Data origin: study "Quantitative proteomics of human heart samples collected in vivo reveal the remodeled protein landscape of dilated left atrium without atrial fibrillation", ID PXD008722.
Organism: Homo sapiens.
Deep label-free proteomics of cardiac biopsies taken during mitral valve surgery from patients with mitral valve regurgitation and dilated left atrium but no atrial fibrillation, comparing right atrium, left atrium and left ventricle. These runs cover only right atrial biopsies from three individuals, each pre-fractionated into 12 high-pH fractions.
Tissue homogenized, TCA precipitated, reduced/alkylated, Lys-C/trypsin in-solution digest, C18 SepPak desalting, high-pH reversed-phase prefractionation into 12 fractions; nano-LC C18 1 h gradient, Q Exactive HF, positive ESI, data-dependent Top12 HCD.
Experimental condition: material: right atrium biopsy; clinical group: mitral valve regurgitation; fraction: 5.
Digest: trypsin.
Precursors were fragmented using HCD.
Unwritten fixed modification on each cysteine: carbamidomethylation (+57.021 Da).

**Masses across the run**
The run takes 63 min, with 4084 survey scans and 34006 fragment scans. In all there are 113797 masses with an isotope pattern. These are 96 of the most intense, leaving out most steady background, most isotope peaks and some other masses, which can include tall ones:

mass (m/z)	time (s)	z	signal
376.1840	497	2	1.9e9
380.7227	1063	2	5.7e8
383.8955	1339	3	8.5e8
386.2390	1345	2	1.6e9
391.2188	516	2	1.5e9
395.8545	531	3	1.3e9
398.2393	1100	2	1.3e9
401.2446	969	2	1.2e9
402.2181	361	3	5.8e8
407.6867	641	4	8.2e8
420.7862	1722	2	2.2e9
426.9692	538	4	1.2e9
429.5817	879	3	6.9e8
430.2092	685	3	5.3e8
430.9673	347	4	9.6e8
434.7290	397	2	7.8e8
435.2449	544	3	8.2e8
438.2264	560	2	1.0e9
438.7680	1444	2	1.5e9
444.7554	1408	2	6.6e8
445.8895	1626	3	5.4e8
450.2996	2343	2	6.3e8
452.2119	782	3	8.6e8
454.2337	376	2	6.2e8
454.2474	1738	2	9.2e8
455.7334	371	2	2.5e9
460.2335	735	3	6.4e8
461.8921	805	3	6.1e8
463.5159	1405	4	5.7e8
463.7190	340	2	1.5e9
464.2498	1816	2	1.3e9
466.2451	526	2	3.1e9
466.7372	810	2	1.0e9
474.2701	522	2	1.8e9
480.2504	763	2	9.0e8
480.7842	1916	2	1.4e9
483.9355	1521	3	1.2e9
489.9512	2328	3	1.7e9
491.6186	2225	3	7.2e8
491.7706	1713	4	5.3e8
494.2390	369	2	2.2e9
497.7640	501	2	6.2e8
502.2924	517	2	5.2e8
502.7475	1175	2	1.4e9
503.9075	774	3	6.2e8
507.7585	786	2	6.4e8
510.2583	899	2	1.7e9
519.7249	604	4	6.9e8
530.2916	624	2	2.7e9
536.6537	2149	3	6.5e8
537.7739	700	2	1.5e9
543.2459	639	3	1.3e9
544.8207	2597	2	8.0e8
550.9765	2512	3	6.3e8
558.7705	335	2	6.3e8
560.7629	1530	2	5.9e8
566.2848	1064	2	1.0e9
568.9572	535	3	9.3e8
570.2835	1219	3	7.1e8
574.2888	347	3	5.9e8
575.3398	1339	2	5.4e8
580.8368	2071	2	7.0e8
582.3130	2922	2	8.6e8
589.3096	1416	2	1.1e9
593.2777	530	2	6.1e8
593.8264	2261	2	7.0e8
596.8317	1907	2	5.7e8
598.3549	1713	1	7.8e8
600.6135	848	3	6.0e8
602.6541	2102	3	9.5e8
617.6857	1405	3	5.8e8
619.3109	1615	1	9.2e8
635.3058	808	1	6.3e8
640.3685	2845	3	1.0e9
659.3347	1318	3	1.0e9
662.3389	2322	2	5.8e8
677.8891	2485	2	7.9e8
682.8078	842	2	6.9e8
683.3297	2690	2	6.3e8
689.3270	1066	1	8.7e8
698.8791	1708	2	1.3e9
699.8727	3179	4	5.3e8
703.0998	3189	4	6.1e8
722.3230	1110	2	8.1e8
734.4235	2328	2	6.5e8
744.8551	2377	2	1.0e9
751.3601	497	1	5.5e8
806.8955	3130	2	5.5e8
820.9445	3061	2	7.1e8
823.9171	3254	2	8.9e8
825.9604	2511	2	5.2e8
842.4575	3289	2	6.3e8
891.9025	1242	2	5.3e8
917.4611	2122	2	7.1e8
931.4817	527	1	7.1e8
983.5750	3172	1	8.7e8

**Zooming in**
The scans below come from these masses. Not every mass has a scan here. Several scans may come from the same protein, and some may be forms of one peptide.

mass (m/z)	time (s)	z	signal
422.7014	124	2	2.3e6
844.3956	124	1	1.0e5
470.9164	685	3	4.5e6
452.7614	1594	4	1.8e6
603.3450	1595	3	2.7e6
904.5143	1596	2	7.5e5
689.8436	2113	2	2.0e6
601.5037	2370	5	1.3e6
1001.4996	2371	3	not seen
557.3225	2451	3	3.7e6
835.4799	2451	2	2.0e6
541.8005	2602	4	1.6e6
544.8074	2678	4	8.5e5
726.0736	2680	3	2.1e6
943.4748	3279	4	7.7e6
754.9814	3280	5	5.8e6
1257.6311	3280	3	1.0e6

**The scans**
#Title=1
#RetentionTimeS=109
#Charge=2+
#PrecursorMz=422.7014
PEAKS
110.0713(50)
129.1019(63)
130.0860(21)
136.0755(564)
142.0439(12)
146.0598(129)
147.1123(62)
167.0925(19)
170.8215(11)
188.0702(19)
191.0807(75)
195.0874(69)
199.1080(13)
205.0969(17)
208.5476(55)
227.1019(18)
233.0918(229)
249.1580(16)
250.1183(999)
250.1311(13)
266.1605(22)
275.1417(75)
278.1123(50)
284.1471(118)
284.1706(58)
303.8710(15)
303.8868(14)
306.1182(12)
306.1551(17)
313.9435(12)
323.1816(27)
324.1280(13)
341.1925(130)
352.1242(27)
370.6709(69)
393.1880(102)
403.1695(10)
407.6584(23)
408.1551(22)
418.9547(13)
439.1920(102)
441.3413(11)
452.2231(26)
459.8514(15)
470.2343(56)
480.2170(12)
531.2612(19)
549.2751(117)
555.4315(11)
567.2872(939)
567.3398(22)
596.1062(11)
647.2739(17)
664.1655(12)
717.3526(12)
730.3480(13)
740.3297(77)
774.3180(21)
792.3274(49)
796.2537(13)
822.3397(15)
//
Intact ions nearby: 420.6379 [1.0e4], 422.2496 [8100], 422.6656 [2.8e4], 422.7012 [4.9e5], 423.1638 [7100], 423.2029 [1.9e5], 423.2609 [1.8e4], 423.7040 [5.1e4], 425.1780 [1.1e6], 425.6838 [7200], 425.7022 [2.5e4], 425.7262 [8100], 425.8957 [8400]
Peak identities:
147.11,y1
284.17,y2
341.19,y3
470.23,y4
567.29,y5
284.15,y5²⁺
730.35,y6
278.11,b2
129.10,y1-H2O
130.09,y1-NH3
266.16,y2-H2O
323.18,y3-H2O
452.22,y4-H2O
549.28,y5-H2O
275.14,y5-H2O²⁺
250.12,a2
167.09,GH-CO internal
195.09,GH internal
199.11,PE-CO internal
227.10,PE internal
306.12,EGH-H2O internal
324.13,EGH internal
110.07,Imm-H
136.08,Imm-Y
Peptide candidates:
1. NYPEGHK (confidence 99%)
Protein: NADH dehydrogenase [ubiquinone] flavoprotein 2, mitochondrial (NDUFV2, P19404)

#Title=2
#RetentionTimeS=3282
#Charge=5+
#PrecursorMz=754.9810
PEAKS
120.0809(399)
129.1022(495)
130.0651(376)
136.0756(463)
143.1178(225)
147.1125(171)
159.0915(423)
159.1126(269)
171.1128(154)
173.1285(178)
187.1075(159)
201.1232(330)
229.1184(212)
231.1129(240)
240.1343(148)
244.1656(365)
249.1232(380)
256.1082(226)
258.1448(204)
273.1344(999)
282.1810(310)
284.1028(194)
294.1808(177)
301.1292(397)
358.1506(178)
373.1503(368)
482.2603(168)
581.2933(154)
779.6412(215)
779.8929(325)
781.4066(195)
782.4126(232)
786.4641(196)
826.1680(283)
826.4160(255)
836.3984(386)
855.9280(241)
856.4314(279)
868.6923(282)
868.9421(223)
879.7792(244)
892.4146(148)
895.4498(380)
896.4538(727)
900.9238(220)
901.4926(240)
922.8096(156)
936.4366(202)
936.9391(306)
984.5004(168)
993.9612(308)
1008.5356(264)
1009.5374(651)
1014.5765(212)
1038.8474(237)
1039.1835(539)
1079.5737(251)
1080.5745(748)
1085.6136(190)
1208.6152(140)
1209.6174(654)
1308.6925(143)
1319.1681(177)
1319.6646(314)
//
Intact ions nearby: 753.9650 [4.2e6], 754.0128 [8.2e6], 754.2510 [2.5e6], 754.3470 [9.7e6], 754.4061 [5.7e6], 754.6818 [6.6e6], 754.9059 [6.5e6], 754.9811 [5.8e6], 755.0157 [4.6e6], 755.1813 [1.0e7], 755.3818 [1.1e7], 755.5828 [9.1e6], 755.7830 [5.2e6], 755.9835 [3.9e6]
Peak identities:
147.11,y1
244.17,y2
786.46,y6
901.49,y7
1014.58,y8
1085.61,y9
855.93,y14²⁺
1319.17,y22²⁺
879.78,y22³⁺
984.50,y25³⁺
1038.85,y26³⁺
301.13,b2
358.15,b3
129.10,y1-H2O
284.10,b2-NH3
273.13,a2
240.13,GLS-H2O internal
258.14,GLS internal
120.08,Imm-F
136.08,Imm-Y
159.09,Imm-W
856.43,y14²⁺ 13C
1039.18,y26³⁺ 13C
1319.66,y22²⁺ 13C
Peptide candidates:
1. NWGLSVYADKPETTKEQLGEFYEALDCLRIPK (confidence 90%)
Protein: Alpha-1-acid glycoprotein 1 (ORM1, P02763)

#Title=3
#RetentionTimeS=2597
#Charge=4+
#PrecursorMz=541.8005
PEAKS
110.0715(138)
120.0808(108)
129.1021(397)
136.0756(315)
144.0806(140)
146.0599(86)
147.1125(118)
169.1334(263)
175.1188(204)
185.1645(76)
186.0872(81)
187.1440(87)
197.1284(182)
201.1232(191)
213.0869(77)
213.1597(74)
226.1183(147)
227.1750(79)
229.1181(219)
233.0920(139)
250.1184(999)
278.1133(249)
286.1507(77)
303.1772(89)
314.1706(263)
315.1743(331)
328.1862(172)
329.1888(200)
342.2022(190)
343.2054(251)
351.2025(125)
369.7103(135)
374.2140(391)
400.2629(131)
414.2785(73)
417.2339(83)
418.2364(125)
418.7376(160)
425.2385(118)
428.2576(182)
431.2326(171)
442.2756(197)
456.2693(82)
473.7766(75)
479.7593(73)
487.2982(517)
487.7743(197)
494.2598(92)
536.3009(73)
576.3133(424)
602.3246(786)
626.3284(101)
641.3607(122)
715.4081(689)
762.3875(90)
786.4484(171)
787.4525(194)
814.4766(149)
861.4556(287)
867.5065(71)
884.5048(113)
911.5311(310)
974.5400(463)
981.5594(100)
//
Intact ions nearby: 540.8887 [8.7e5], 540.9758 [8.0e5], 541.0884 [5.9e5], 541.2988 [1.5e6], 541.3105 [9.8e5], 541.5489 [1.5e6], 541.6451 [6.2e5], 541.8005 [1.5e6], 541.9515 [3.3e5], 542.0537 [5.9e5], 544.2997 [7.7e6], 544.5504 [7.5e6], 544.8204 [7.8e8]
Peak identities:
175.12,y1
303.18,y2
374.21,y3
487.30,y4
602.32,y5
715.41,y6
814.48,y7
911.53,y8
456.27,y8²⁺
278.11,b2
626.33,b12²⁺
286.15,y2-NH3
250.12,a2
328.19,VLD internal
342.20,LDL internal
425.24,PVLD internal
110.07,Imm-H
136.08,Imm-Y
Peptide candidates:
1. NYPEGHKAAAVLPVLDLAQR selected as M+2 (confidence 90%)
Protein: NADH dehydrogenase [ubiquinone] flavoprotein 2, mitochondrial (NDUFV2, P19404)

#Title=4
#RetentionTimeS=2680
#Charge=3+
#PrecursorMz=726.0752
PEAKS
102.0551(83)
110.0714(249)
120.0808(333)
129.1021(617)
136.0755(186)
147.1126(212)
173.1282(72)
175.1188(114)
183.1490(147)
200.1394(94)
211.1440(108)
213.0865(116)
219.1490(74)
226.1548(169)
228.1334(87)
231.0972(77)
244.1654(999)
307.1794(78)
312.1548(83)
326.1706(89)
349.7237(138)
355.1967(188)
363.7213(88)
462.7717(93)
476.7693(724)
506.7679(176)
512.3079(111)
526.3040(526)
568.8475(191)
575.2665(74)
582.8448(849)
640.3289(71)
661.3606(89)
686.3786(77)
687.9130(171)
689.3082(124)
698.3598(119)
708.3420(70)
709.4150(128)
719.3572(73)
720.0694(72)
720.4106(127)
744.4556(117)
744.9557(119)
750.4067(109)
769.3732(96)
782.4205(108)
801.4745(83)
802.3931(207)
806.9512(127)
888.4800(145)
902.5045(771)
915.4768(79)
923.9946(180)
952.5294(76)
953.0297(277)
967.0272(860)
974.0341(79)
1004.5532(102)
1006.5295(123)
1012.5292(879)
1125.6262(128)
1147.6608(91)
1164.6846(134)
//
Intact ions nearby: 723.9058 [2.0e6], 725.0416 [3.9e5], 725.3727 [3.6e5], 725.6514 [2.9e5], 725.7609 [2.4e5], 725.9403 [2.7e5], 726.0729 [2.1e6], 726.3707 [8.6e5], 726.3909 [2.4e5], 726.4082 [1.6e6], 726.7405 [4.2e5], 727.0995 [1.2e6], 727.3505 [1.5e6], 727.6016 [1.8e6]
Peak identities:
147.11,y1
244.17,y2
575.27,y5
689.31,y6
802.39,y7
915.48,y8
1012.53,y9
506.77,y9²⁺
307.18,b5²⁺
363.72,b6²⁺
952.53,b8
476.77,b8²⁺
526.30,b9²⁺
1164.68,b10
582.84,b10²⁺
687.91,b12²⁺
744.46,b13²⁺
801.47,b14²⁺
902.50,b16²⁺
967.03,b17²⁺
129.10,y1-H2O
226.15,y2-H2O
355.20,y3-H2O
923.99,y17-NH3²⁺
709.42,b6-NH3
1147.66,b10-NH3
720.07,p-H2O³⁺
183.15,LP-CO internal
200.14,LN-CO internal
211.14,LP internal
228.13,LN internal
326.17,PEV internal
640.33,PILNSD internal
102.06,Imm-E
744.96,b13²⁺ 13C
Peptide candidates:
1. RRVNSLPEVLPILNSDEPK (confidence 99%)
Protein: Integrin alpha-6 (ITGA6, P23229)

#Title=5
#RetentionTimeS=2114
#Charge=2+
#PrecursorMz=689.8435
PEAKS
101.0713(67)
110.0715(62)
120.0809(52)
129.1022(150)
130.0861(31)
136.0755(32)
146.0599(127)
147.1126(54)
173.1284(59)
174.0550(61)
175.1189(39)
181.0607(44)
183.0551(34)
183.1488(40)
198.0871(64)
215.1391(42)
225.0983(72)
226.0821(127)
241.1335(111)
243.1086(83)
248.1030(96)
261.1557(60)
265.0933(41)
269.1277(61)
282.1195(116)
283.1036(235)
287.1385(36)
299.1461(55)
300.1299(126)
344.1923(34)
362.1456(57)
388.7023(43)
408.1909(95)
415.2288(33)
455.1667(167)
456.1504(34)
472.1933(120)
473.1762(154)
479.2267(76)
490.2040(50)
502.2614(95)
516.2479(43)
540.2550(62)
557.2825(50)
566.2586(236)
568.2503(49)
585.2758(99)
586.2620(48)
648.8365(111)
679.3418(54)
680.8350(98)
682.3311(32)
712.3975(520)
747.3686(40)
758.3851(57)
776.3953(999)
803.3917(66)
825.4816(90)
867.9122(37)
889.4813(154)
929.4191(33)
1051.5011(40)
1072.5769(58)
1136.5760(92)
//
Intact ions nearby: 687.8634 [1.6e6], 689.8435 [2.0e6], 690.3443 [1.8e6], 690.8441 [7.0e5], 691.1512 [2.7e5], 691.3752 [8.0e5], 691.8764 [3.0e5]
Peak identities:
147.11,y1
261.16,y2
408.19,y3
479.23,y4
566.26,y5
679.34,y6
776.40,y7
388.70,y7²⁺
889.48,y8
1136.58,y10
243.11,b2
300.13,b3
490.20,b4
129.10,y1-H2O
130.09,y1-NH3
344.19,y3-CH4SO
415.23,y4-CH4SO
502.26,y5-CH4SO
712.40,y7-CH4SO
758.39,y7-H2O
825.48,y8-CH4SO
1072.58,y10-CH4SO
225.10,b2-H2O
226.08,b2-NH3
282.12,b3-H2O
283.10,b3-NH3
472.19,b4-H2O
473.18,b4-NH3
585.28,b5-H2O
586.26,b5-NH3
682.33,b6-H2O
101.07,a1
680.84,p-H2O²⁺
248.10,GW(+3.99) internal
362.15,NGW(+3.99) internal
516.25,PISAM(+15.99) internal
Peptide candidates:
1. QNGW(+3.99)LPISAM(+15.99)NK (confidence 90%)
Protein: NADH dehydrogenase [ubiquinone] flavoprotein 2, mitochondrial (NDUFV2, P19404)

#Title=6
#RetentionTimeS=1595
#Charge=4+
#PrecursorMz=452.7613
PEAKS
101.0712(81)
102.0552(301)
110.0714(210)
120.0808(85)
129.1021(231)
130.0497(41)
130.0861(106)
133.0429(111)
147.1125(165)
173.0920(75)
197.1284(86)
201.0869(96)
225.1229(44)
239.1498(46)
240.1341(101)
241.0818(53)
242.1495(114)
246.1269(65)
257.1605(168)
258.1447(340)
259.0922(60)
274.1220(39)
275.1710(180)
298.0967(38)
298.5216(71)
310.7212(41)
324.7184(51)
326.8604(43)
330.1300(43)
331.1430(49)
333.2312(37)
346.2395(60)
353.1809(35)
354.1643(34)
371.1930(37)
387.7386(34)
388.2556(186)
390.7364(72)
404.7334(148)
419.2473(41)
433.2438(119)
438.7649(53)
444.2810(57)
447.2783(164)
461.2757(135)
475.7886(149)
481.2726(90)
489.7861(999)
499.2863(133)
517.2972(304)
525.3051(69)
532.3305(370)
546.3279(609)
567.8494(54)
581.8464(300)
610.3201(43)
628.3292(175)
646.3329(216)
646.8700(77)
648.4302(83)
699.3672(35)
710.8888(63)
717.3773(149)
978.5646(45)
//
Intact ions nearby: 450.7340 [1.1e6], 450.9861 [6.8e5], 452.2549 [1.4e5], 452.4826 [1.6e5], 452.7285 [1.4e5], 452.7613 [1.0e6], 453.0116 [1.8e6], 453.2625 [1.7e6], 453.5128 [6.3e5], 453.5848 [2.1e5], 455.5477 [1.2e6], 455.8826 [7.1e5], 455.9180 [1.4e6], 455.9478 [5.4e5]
Peak identities:
147.11,y1
275.17,y2
388.26,y3
517.30,y4
717.38,y6
648.43,b5
324.72,b5²⁺
404.73,b6²⁺
461.28,b7²⁺
978.56,b8
489.79,b8²⁺
326.86,b8³⁺
546.33,b9²⁺
581.85,b10²⁺
710.89,b12²⁺
129.10,y1-H2O
130.09,y1-NH3
257.16,y2-H2O
258.14,y2-NH3
499.29,y4-H2O
628.33,y5-H2O
699.37,y6-H2O
481.27,b8-NH3²⁺
173.09,AE-CO internal
201.09,AE internal
241.08,EE-H2O internal
242.15,IQ internal
246.13,CL-CO internal
259.09,EE internal
274.12,CL internal
298.10,HC internal
330.13,AEE internal
331.14,CLG internal
353.18,EIQ-H2O internal
371.19,EIQ internal
101.07,Imm-Q
102.06,Imm-E
110.07,Imm-H
133.04,Imm-C(cam)
Peptide candidates:
1. KRILHCLGLAEEIQK (confidence 99%)
Protein: Biliverdin reductase A (BLVRA, P53004)

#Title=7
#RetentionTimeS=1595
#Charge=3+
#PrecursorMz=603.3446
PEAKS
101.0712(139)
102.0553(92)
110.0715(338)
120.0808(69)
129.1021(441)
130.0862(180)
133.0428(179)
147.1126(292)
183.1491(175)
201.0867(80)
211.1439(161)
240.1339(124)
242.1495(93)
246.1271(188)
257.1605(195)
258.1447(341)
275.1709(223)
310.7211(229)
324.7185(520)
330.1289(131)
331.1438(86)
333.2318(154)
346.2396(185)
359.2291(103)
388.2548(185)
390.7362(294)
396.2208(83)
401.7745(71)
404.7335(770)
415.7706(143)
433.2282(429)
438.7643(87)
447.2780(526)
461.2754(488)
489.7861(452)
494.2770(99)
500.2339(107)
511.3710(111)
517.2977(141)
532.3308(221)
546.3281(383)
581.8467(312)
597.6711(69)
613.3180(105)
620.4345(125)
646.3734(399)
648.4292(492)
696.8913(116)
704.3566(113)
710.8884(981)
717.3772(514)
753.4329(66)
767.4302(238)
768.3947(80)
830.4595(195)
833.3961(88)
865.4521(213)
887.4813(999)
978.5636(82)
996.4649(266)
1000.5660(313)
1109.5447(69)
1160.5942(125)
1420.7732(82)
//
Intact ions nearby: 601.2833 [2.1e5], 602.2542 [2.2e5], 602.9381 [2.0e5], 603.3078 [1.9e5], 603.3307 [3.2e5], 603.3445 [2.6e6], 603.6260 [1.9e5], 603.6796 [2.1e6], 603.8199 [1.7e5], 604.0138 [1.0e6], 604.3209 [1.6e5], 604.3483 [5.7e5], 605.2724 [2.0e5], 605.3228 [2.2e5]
The same neutral mass as scan 6, at another charge and at about the same time. Shared peaks include scan 6's b9²⁺, b10²⁺, b12²⁺, y1, y2, y3, y4 and y6.
Peak identities:
147.11,y1
275.17,y2
388.25,y3
517.30,y4
717.38,y6
830.46,y7
887.48,y8
1000.57,y9
1160.59,y10
511.37,b4
648.43,b5
324.72,b5²⁺
404.73,b6²⁺
461.28,b7²⁺
978.56,b8
489.79,b8²⁺
546.33,b9²⁺
581.85,b10²⁺
646.37,b11²⁺
1420.77,b12
710.89,b12²⁺
767.43,b13²⁺
129.10,y1-H2O
130.09,y1-NH3
257.16,y2-H2O
258.14,y2-NH3
396.22,b6-NH3²⁺
620.43,a5
597.67,p-NH3³⁺
201.09,AE internal
242.15,IQ internal
330.13,AEE internal
331.14,CLG internal
500.23,EEIQ internal
101.07,Imm-Q
102.06,Imm-E
110.07,Imm-H
133.04,Imm-C(cam)
Peptide candidates:
1. KRILHCLGLAEEIQK (confidence 99%)
Protein: Biliverdin reductase A (BLVRA, P53004)
Likely co-fragmented peptide: PLYEGLGSGGEK, charge 2, m/z 603.80; its peaks: b2 211.14, y8 704.36, y9 833.40, y10 996.46, y11 1109.54

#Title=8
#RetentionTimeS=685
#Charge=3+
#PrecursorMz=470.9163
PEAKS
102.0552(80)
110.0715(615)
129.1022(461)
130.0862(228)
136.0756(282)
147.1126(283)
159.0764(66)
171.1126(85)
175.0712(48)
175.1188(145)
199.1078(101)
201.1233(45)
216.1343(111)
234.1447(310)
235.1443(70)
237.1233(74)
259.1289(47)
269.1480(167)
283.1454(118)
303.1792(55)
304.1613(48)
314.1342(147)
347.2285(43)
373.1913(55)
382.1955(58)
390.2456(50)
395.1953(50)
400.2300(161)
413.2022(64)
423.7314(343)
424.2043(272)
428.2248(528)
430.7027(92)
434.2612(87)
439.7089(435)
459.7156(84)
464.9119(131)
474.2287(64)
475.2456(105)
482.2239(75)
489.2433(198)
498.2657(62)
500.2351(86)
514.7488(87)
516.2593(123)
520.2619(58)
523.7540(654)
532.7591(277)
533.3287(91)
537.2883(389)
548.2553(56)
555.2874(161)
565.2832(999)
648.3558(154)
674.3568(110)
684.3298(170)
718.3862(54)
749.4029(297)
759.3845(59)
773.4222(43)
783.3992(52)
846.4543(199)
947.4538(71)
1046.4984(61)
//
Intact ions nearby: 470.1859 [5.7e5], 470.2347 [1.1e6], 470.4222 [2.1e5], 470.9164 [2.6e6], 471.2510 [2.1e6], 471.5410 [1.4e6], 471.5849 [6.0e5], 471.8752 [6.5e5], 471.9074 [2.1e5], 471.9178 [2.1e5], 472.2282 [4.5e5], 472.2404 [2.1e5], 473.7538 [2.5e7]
Peak identities:
147.11,y1
234.14,y2
347.23,y3
434.26,y4
533.33,y5
648.36,y6
749.40,y7
846.45,y8
423.73,y8²⁺
428.22,b4
565.28,b5
283.15,b5²⁺
382.20,b7²⁺
439.71,b8²⁺
489.24,b9²⁺
532.76,b10²⁺
129.10,y1-H2O
130.09,y1-NH3
216.13,y2-H2O
548.26,b5-NH3
373.19,b7-H2O²⁺
430.70,b8-H2O²⁺
1046.50,b10-H2O
523.75,b10-H2O²⁺
400.23,a4
537.29,a5
464.91,p-H2O³⁺
171.11,PT-CO internal
199.11,PT internal
201.12,SI internal
314.13,PTD internal
413.20,PTDV internal
500.24,PTDVS internal
102.06,Imm-E
110.07,Imm-H
Peptide candidates:
1. REAAHPTDVSISK (confidence 99%)
Protein: Transforming acidic coiled-coil-containing protein 2 (TACC2, O95359)
Likely co-fragmented peptide: SAVEGPPER, charge 2, m/z 471.24; its peaks: b2 159.08, y1 175.12, y2 304.16, y4 498.27, y5 555.29, y6 684.33, y7 783.40

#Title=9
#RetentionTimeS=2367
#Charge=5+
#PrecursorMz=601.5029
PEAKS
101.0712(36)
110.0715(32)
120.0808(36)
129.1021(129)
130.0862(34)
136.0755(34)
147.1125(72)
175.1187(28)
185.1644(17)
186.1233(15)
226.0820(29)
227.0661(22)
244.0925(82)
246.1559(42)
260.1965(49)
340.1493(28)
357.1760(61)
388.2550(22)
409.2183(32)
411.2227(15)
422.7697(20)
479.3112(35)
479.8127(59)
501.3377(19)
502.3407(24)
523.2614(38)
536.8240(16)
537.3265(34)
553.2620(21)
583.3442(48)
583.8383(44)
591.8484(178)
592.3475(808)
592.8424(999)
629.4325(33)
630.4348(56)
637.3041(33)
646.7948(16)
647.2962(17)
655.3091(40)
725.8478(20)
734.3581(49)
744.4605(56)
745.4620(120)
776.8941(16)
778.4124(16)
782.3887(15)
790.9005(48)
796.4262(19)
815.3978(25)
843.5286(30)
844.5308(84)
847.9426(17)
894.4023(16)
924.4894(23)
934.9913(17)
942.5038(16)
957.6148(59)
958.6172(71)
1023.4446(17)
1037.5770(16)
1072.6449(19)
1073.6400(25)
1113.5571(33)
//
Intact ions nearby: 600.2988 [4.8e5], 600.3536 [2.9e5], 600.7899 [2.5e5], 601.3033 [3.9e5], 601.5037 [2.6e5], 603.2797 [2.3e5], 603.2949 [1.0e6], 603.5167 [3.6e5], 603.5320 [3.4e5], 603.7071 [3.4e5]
Peak identities:
175.12,y1
246.16,y2
409.22,y3
523.26,y4
637.30,y5
894.40,y8
1023.44,y9
655.31,y12²⁺
1113.56,b9
734.36,b12²⁺
790.90,b13²⁺
646.79,y12-NH3²⁺
725.85,b12-NH3²⁺
782.39,b13-NH3²⁺
101.07,Imm-Q
110.07,Imm-H
120.08,Imm-F
136.08,Imm-Y
647.30,y12-NH3²⁺ 13C
Peptide candidates:
1. NGPYRQLFHPEQLITGKEDAANNYAR selected as M+1 (confidence 90%)
Protein: Tubulin alpha-4A chain (TUBA4A, P68366)

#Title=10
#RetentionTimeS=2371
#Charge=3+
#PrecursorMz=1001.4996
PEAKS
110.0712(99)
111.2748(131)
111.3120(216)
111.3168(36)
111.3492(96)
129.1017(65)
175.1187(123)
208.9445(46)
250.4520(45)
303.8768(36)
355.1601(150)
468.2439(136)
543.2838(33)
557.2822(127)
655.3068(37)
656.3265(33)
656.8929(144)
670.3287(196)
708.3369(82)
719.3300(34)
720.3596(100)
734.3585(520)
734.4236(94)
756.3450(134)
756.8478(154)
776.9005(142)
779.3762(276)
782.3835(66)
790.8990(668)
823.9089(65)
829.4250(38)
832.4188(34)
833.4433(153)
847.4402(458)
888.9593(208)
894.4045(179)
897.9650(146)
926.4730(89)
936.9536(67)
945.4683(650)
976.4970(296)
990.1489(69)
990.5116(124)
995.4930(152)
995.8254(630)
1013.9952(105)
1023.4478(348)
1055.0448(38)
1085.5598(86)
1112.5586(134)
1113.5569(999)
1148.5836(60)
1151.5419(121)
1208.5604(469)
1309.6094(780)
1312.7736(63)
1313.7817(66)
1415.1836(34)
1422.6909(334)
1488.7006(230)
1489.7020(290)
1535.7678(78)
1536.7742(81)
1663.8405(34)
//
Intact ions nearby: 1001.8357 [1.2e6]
Peak identities:
175.12,y1
708.34,y6
779.38,y7
894.40,y8
1023.45,y9
1151.54,y10
1208.56,y11
1309.61,y12
655.31,y12²⁺
1422.69,y13
1535.77,y14
1663.84,y15
832.42,y15²⁺
945.47,y17²⁺
1014.00,y18²⁺
829.43,b7
976.50,b8
1113.56,b9
557.28,b9²⁺
670.33,b11²⁺
734.36,b12²⁺
790.90,b13²⁺
847.44,b14²⁺
897.97,b15²⁺
926.47,b16²⁺
1055.04,b18²⁺
1112.56,b19²⁺
823.91,y15-NH3²⁺
936.95,y17-NH3²⁺
782.38,b13-NH3²⁺
888.96,b15-H2O²⁺
1085.56,a9
995.49,p-H2O³⁺
995.83,p-NH3³⁺
355.16,PEQ internal
468.24,PEQL internal
110.07,Imm-H
1536.77,y14 13C
Peptide candidates:
1. NGPYRQLFHPEQLITGKEDAANNYAR (confidence 99%)
Protein: Tubulin alpha-4A chain (TUBA4A, P68366)

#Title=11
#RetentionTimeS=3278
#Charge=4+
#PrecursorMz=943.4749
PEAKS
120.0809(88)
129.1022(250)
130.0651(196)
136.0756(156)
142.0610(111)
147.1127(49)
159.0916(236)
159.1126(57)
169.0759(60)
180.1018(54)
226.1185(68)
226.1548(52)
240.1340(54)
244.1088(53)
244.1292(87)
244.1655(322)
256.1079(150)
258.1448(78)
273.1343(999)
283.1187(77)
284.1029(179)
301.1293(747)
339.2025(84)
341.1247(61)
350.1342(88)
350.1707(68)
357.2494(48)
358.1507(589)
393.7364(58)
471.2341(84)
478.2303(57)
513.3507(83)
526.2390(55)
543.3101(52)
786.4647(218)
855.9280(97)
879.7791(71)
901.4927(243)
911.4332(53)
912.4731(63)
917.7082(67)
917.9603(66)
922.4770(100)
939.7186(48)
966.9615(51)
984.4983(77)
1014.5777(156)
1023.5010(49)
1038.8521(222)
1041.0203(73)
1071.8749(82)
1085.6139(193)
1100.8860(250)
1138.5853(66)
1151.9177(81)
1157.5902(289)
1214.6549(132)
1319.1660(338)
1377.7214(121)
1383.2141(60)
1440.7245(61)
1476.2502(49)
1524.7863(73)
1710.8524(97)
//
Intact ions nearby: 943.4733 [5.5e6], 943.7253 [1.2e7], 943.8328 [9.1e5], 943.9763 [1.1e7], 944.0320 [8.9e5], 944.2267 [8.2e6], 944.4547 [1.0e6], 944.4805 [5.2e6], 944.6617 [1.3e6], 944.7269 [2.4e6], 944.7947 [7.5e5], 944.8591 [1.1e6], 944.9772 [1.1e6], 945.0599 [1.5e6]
The same neutral mass as scan 2, in a different charge state and at about the same time. Shared peaks include scan 2's y7, y8, y9, y14²⁺, y22²⁺, y22³⁺, y25³⁺ and y26³⁺.
Peak identities:
147.11,y1
244.17,y2
357.25,y3
513.35,y4
786.46,y6
393.74,y6²⁺
901.49,y7
1014.58,y8
1085.61,y9
543.31,y9²⁺
1214.65,y10
1377.72,y11
1524.79,y12
1710.85,y14
855.93,y14²⁺
912.47,y15²⁺
1041.02,y17²⁺
1319.17,y22²⁺
879.78,y22³⁺
1383.21,y23²⁺
922.48,y23³⁺
1440.72,y24²⁺
1476.25,y25²⁺
984.50,y25³⁺
1038.85,y26³⁺
1071.87,y27³⁺
1100.89,y28³⁺
1138.59,y29³⁺
1157.59,y30³⁺
301.13,b2
358.15,b3
471.23,b4
129.10,y1-H2O
226.15,y2-H2O
283.12,b2-H2O
284.10,b2-NH3
341.12,b3-NH3
273.13,a2
240.13,KE-H2O internal
244.11,WG internal
244.13,DK internal
258.14,KE internal
350.13,YAD internal
350.17,SVY internal
478.23,YADK internal
120.08,Imm-F
136.08,Imm-Y
159.09,Imm-W
Peptide candidates:
1. NWGLSVYADKPETTKEQLGEFYEALDCLRIPK (confidence 99%)
Protein: Alpha-1-acid glycoprotein 1 (ORM1, P02763)

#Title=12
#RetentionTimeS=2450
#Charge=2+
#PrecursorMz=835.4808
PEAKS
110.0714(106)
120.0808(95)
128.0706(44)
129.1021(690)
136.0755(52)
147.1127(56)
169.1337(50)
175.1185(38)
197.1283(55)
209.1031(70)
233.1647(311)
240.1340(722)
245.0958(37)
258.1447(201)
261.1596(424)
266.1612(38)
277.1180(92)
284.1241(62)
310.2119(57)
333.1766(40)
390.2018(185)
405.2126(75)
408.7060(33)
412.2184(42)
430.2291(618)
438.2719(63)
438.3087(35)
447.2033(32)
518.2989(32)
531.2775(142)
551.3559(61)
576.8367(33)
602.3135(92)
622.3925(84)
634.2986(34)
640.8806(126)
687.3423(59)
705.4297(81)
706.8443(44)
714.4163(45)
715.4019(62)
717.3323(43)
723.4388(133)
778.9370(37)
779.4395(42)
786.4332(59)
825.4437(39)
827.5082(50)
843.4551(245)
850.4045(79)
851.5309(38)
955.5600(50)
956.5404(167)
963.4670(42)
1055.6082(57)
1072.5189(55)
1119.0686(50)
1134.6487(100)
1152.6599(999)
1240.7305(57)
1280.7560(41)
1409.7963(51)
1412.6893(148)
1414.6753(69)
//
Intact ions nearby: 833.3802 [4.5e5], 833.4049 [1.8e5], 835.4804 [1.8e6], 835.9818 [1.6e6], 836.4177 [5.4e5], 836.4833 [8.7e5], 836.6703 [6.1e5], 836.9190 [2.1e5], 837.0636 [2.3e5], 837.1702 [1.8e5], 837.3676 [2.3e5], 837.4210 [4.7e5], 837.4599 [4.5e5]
Peak identities:
147.11,y1
333.18,y3
430.23,y4
531.28,y5
602.31,y6
715.40,y7
786.43,y8
843.46,y9
956.54,y10
1055.61,y11
1152.66,y12
576.84,y12²⁺
1280.76,y13
640.88,y13²⁺
1409.80,y14
778.94,y15²⁺
261.16,b2
390.20,b3
518.30,b4
714.42,b6
827.51,b7
955.56,b9
1240.73,b12
129.10,y1-H2O
258.14,y2-H2O
412.22,y4-H2O
825.44,y9-H2O
1134.65,y12-H2O
233.16,a2
169.13,PV-CO internal
197.13,PV internal
277.12,FE internal
284.12,PGE internal
310.21,PVL internal
405.21,FEK internal
438.27,PVLGA internal
438.31,KPVL internal
551.36,PVLGAL internal
120.08,Imm-F
779.44,y15²⁺ 13C
Peptide candidates:
1. IFEKPVLGALATPGEK (confidence 99%)
Protein: Transforming acidic coiled-coil-containing protein 2 (TACC2, O95359)

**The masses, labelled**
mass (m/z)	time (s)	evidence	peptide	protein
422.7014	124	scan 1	NYPEGHK	NDUFV2
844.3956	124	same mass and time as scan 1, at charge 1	NYPEGHK	NDUFV2
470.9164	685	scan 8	REAAHPTDVSISK	TACC2
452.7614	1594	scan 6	KRILHCLGLAEEIQK	BLVRA
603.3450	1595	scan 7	KRILHCLGLAEEIQK	BLVRA
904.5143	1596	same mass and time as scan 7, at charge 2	KRILHCLGLAEEIQK	BLVRA
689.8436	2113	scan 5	QNGW(+3.99)LPISAM(+15.99)NK	NDUFV2
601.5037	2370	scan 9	NGPYRQLFHPEQLITGKEDAANNYAR selected as M+1	TUBA4A
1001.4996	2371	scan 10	NGPYRQLFHPEQLITGKEDAANNYAR	TUBA4A
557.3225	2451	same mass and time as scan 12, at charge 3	IFEKPVLGALATPGEK	TACC2
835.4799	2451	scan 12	IFEKPVLGALATPGEK	TACC2
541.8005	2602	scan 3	NYPEGHKAAAVLPVLDLAQR selected as M+2	NDUFV2
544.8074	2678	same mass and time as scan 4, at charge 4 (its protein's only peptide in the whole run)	RRVNSLPEVLPILNSDEPK	ITGA6 (rests on one peptide)
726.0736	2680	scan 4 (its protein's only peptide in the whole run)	RRVNSLPEVLPILNSDEPK	ITGA6 (rests on one peptide)
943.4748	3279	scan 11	NWGLSVYADKPETTKEQLGEFYEALDCLRIPK	ORM1
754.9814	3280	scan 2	NWGLSVYADKPETTKEQLGEFYEALDCLRIPK	ORM1
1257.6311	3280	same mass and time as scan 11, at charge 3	NWGLSVYADKPETTKEQLGEFYEALDCLRIPK	ORM1

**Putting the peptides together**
- Scans 1, 3 and 5: 3 peptides of NADH dehydrogenase [ubiquinone] flavoprotein 2, mitochondrial (NDUFV2, P19404). These scans cover residues 69-100 of its 249 residues.
- Scans 8 and 12: 2 peptides of Transforming acidic coiled-coil-containing protein 2 (TACC2, O95359). These scans cover residues 1415-1430 and 2710-2722 of its 2948 residues.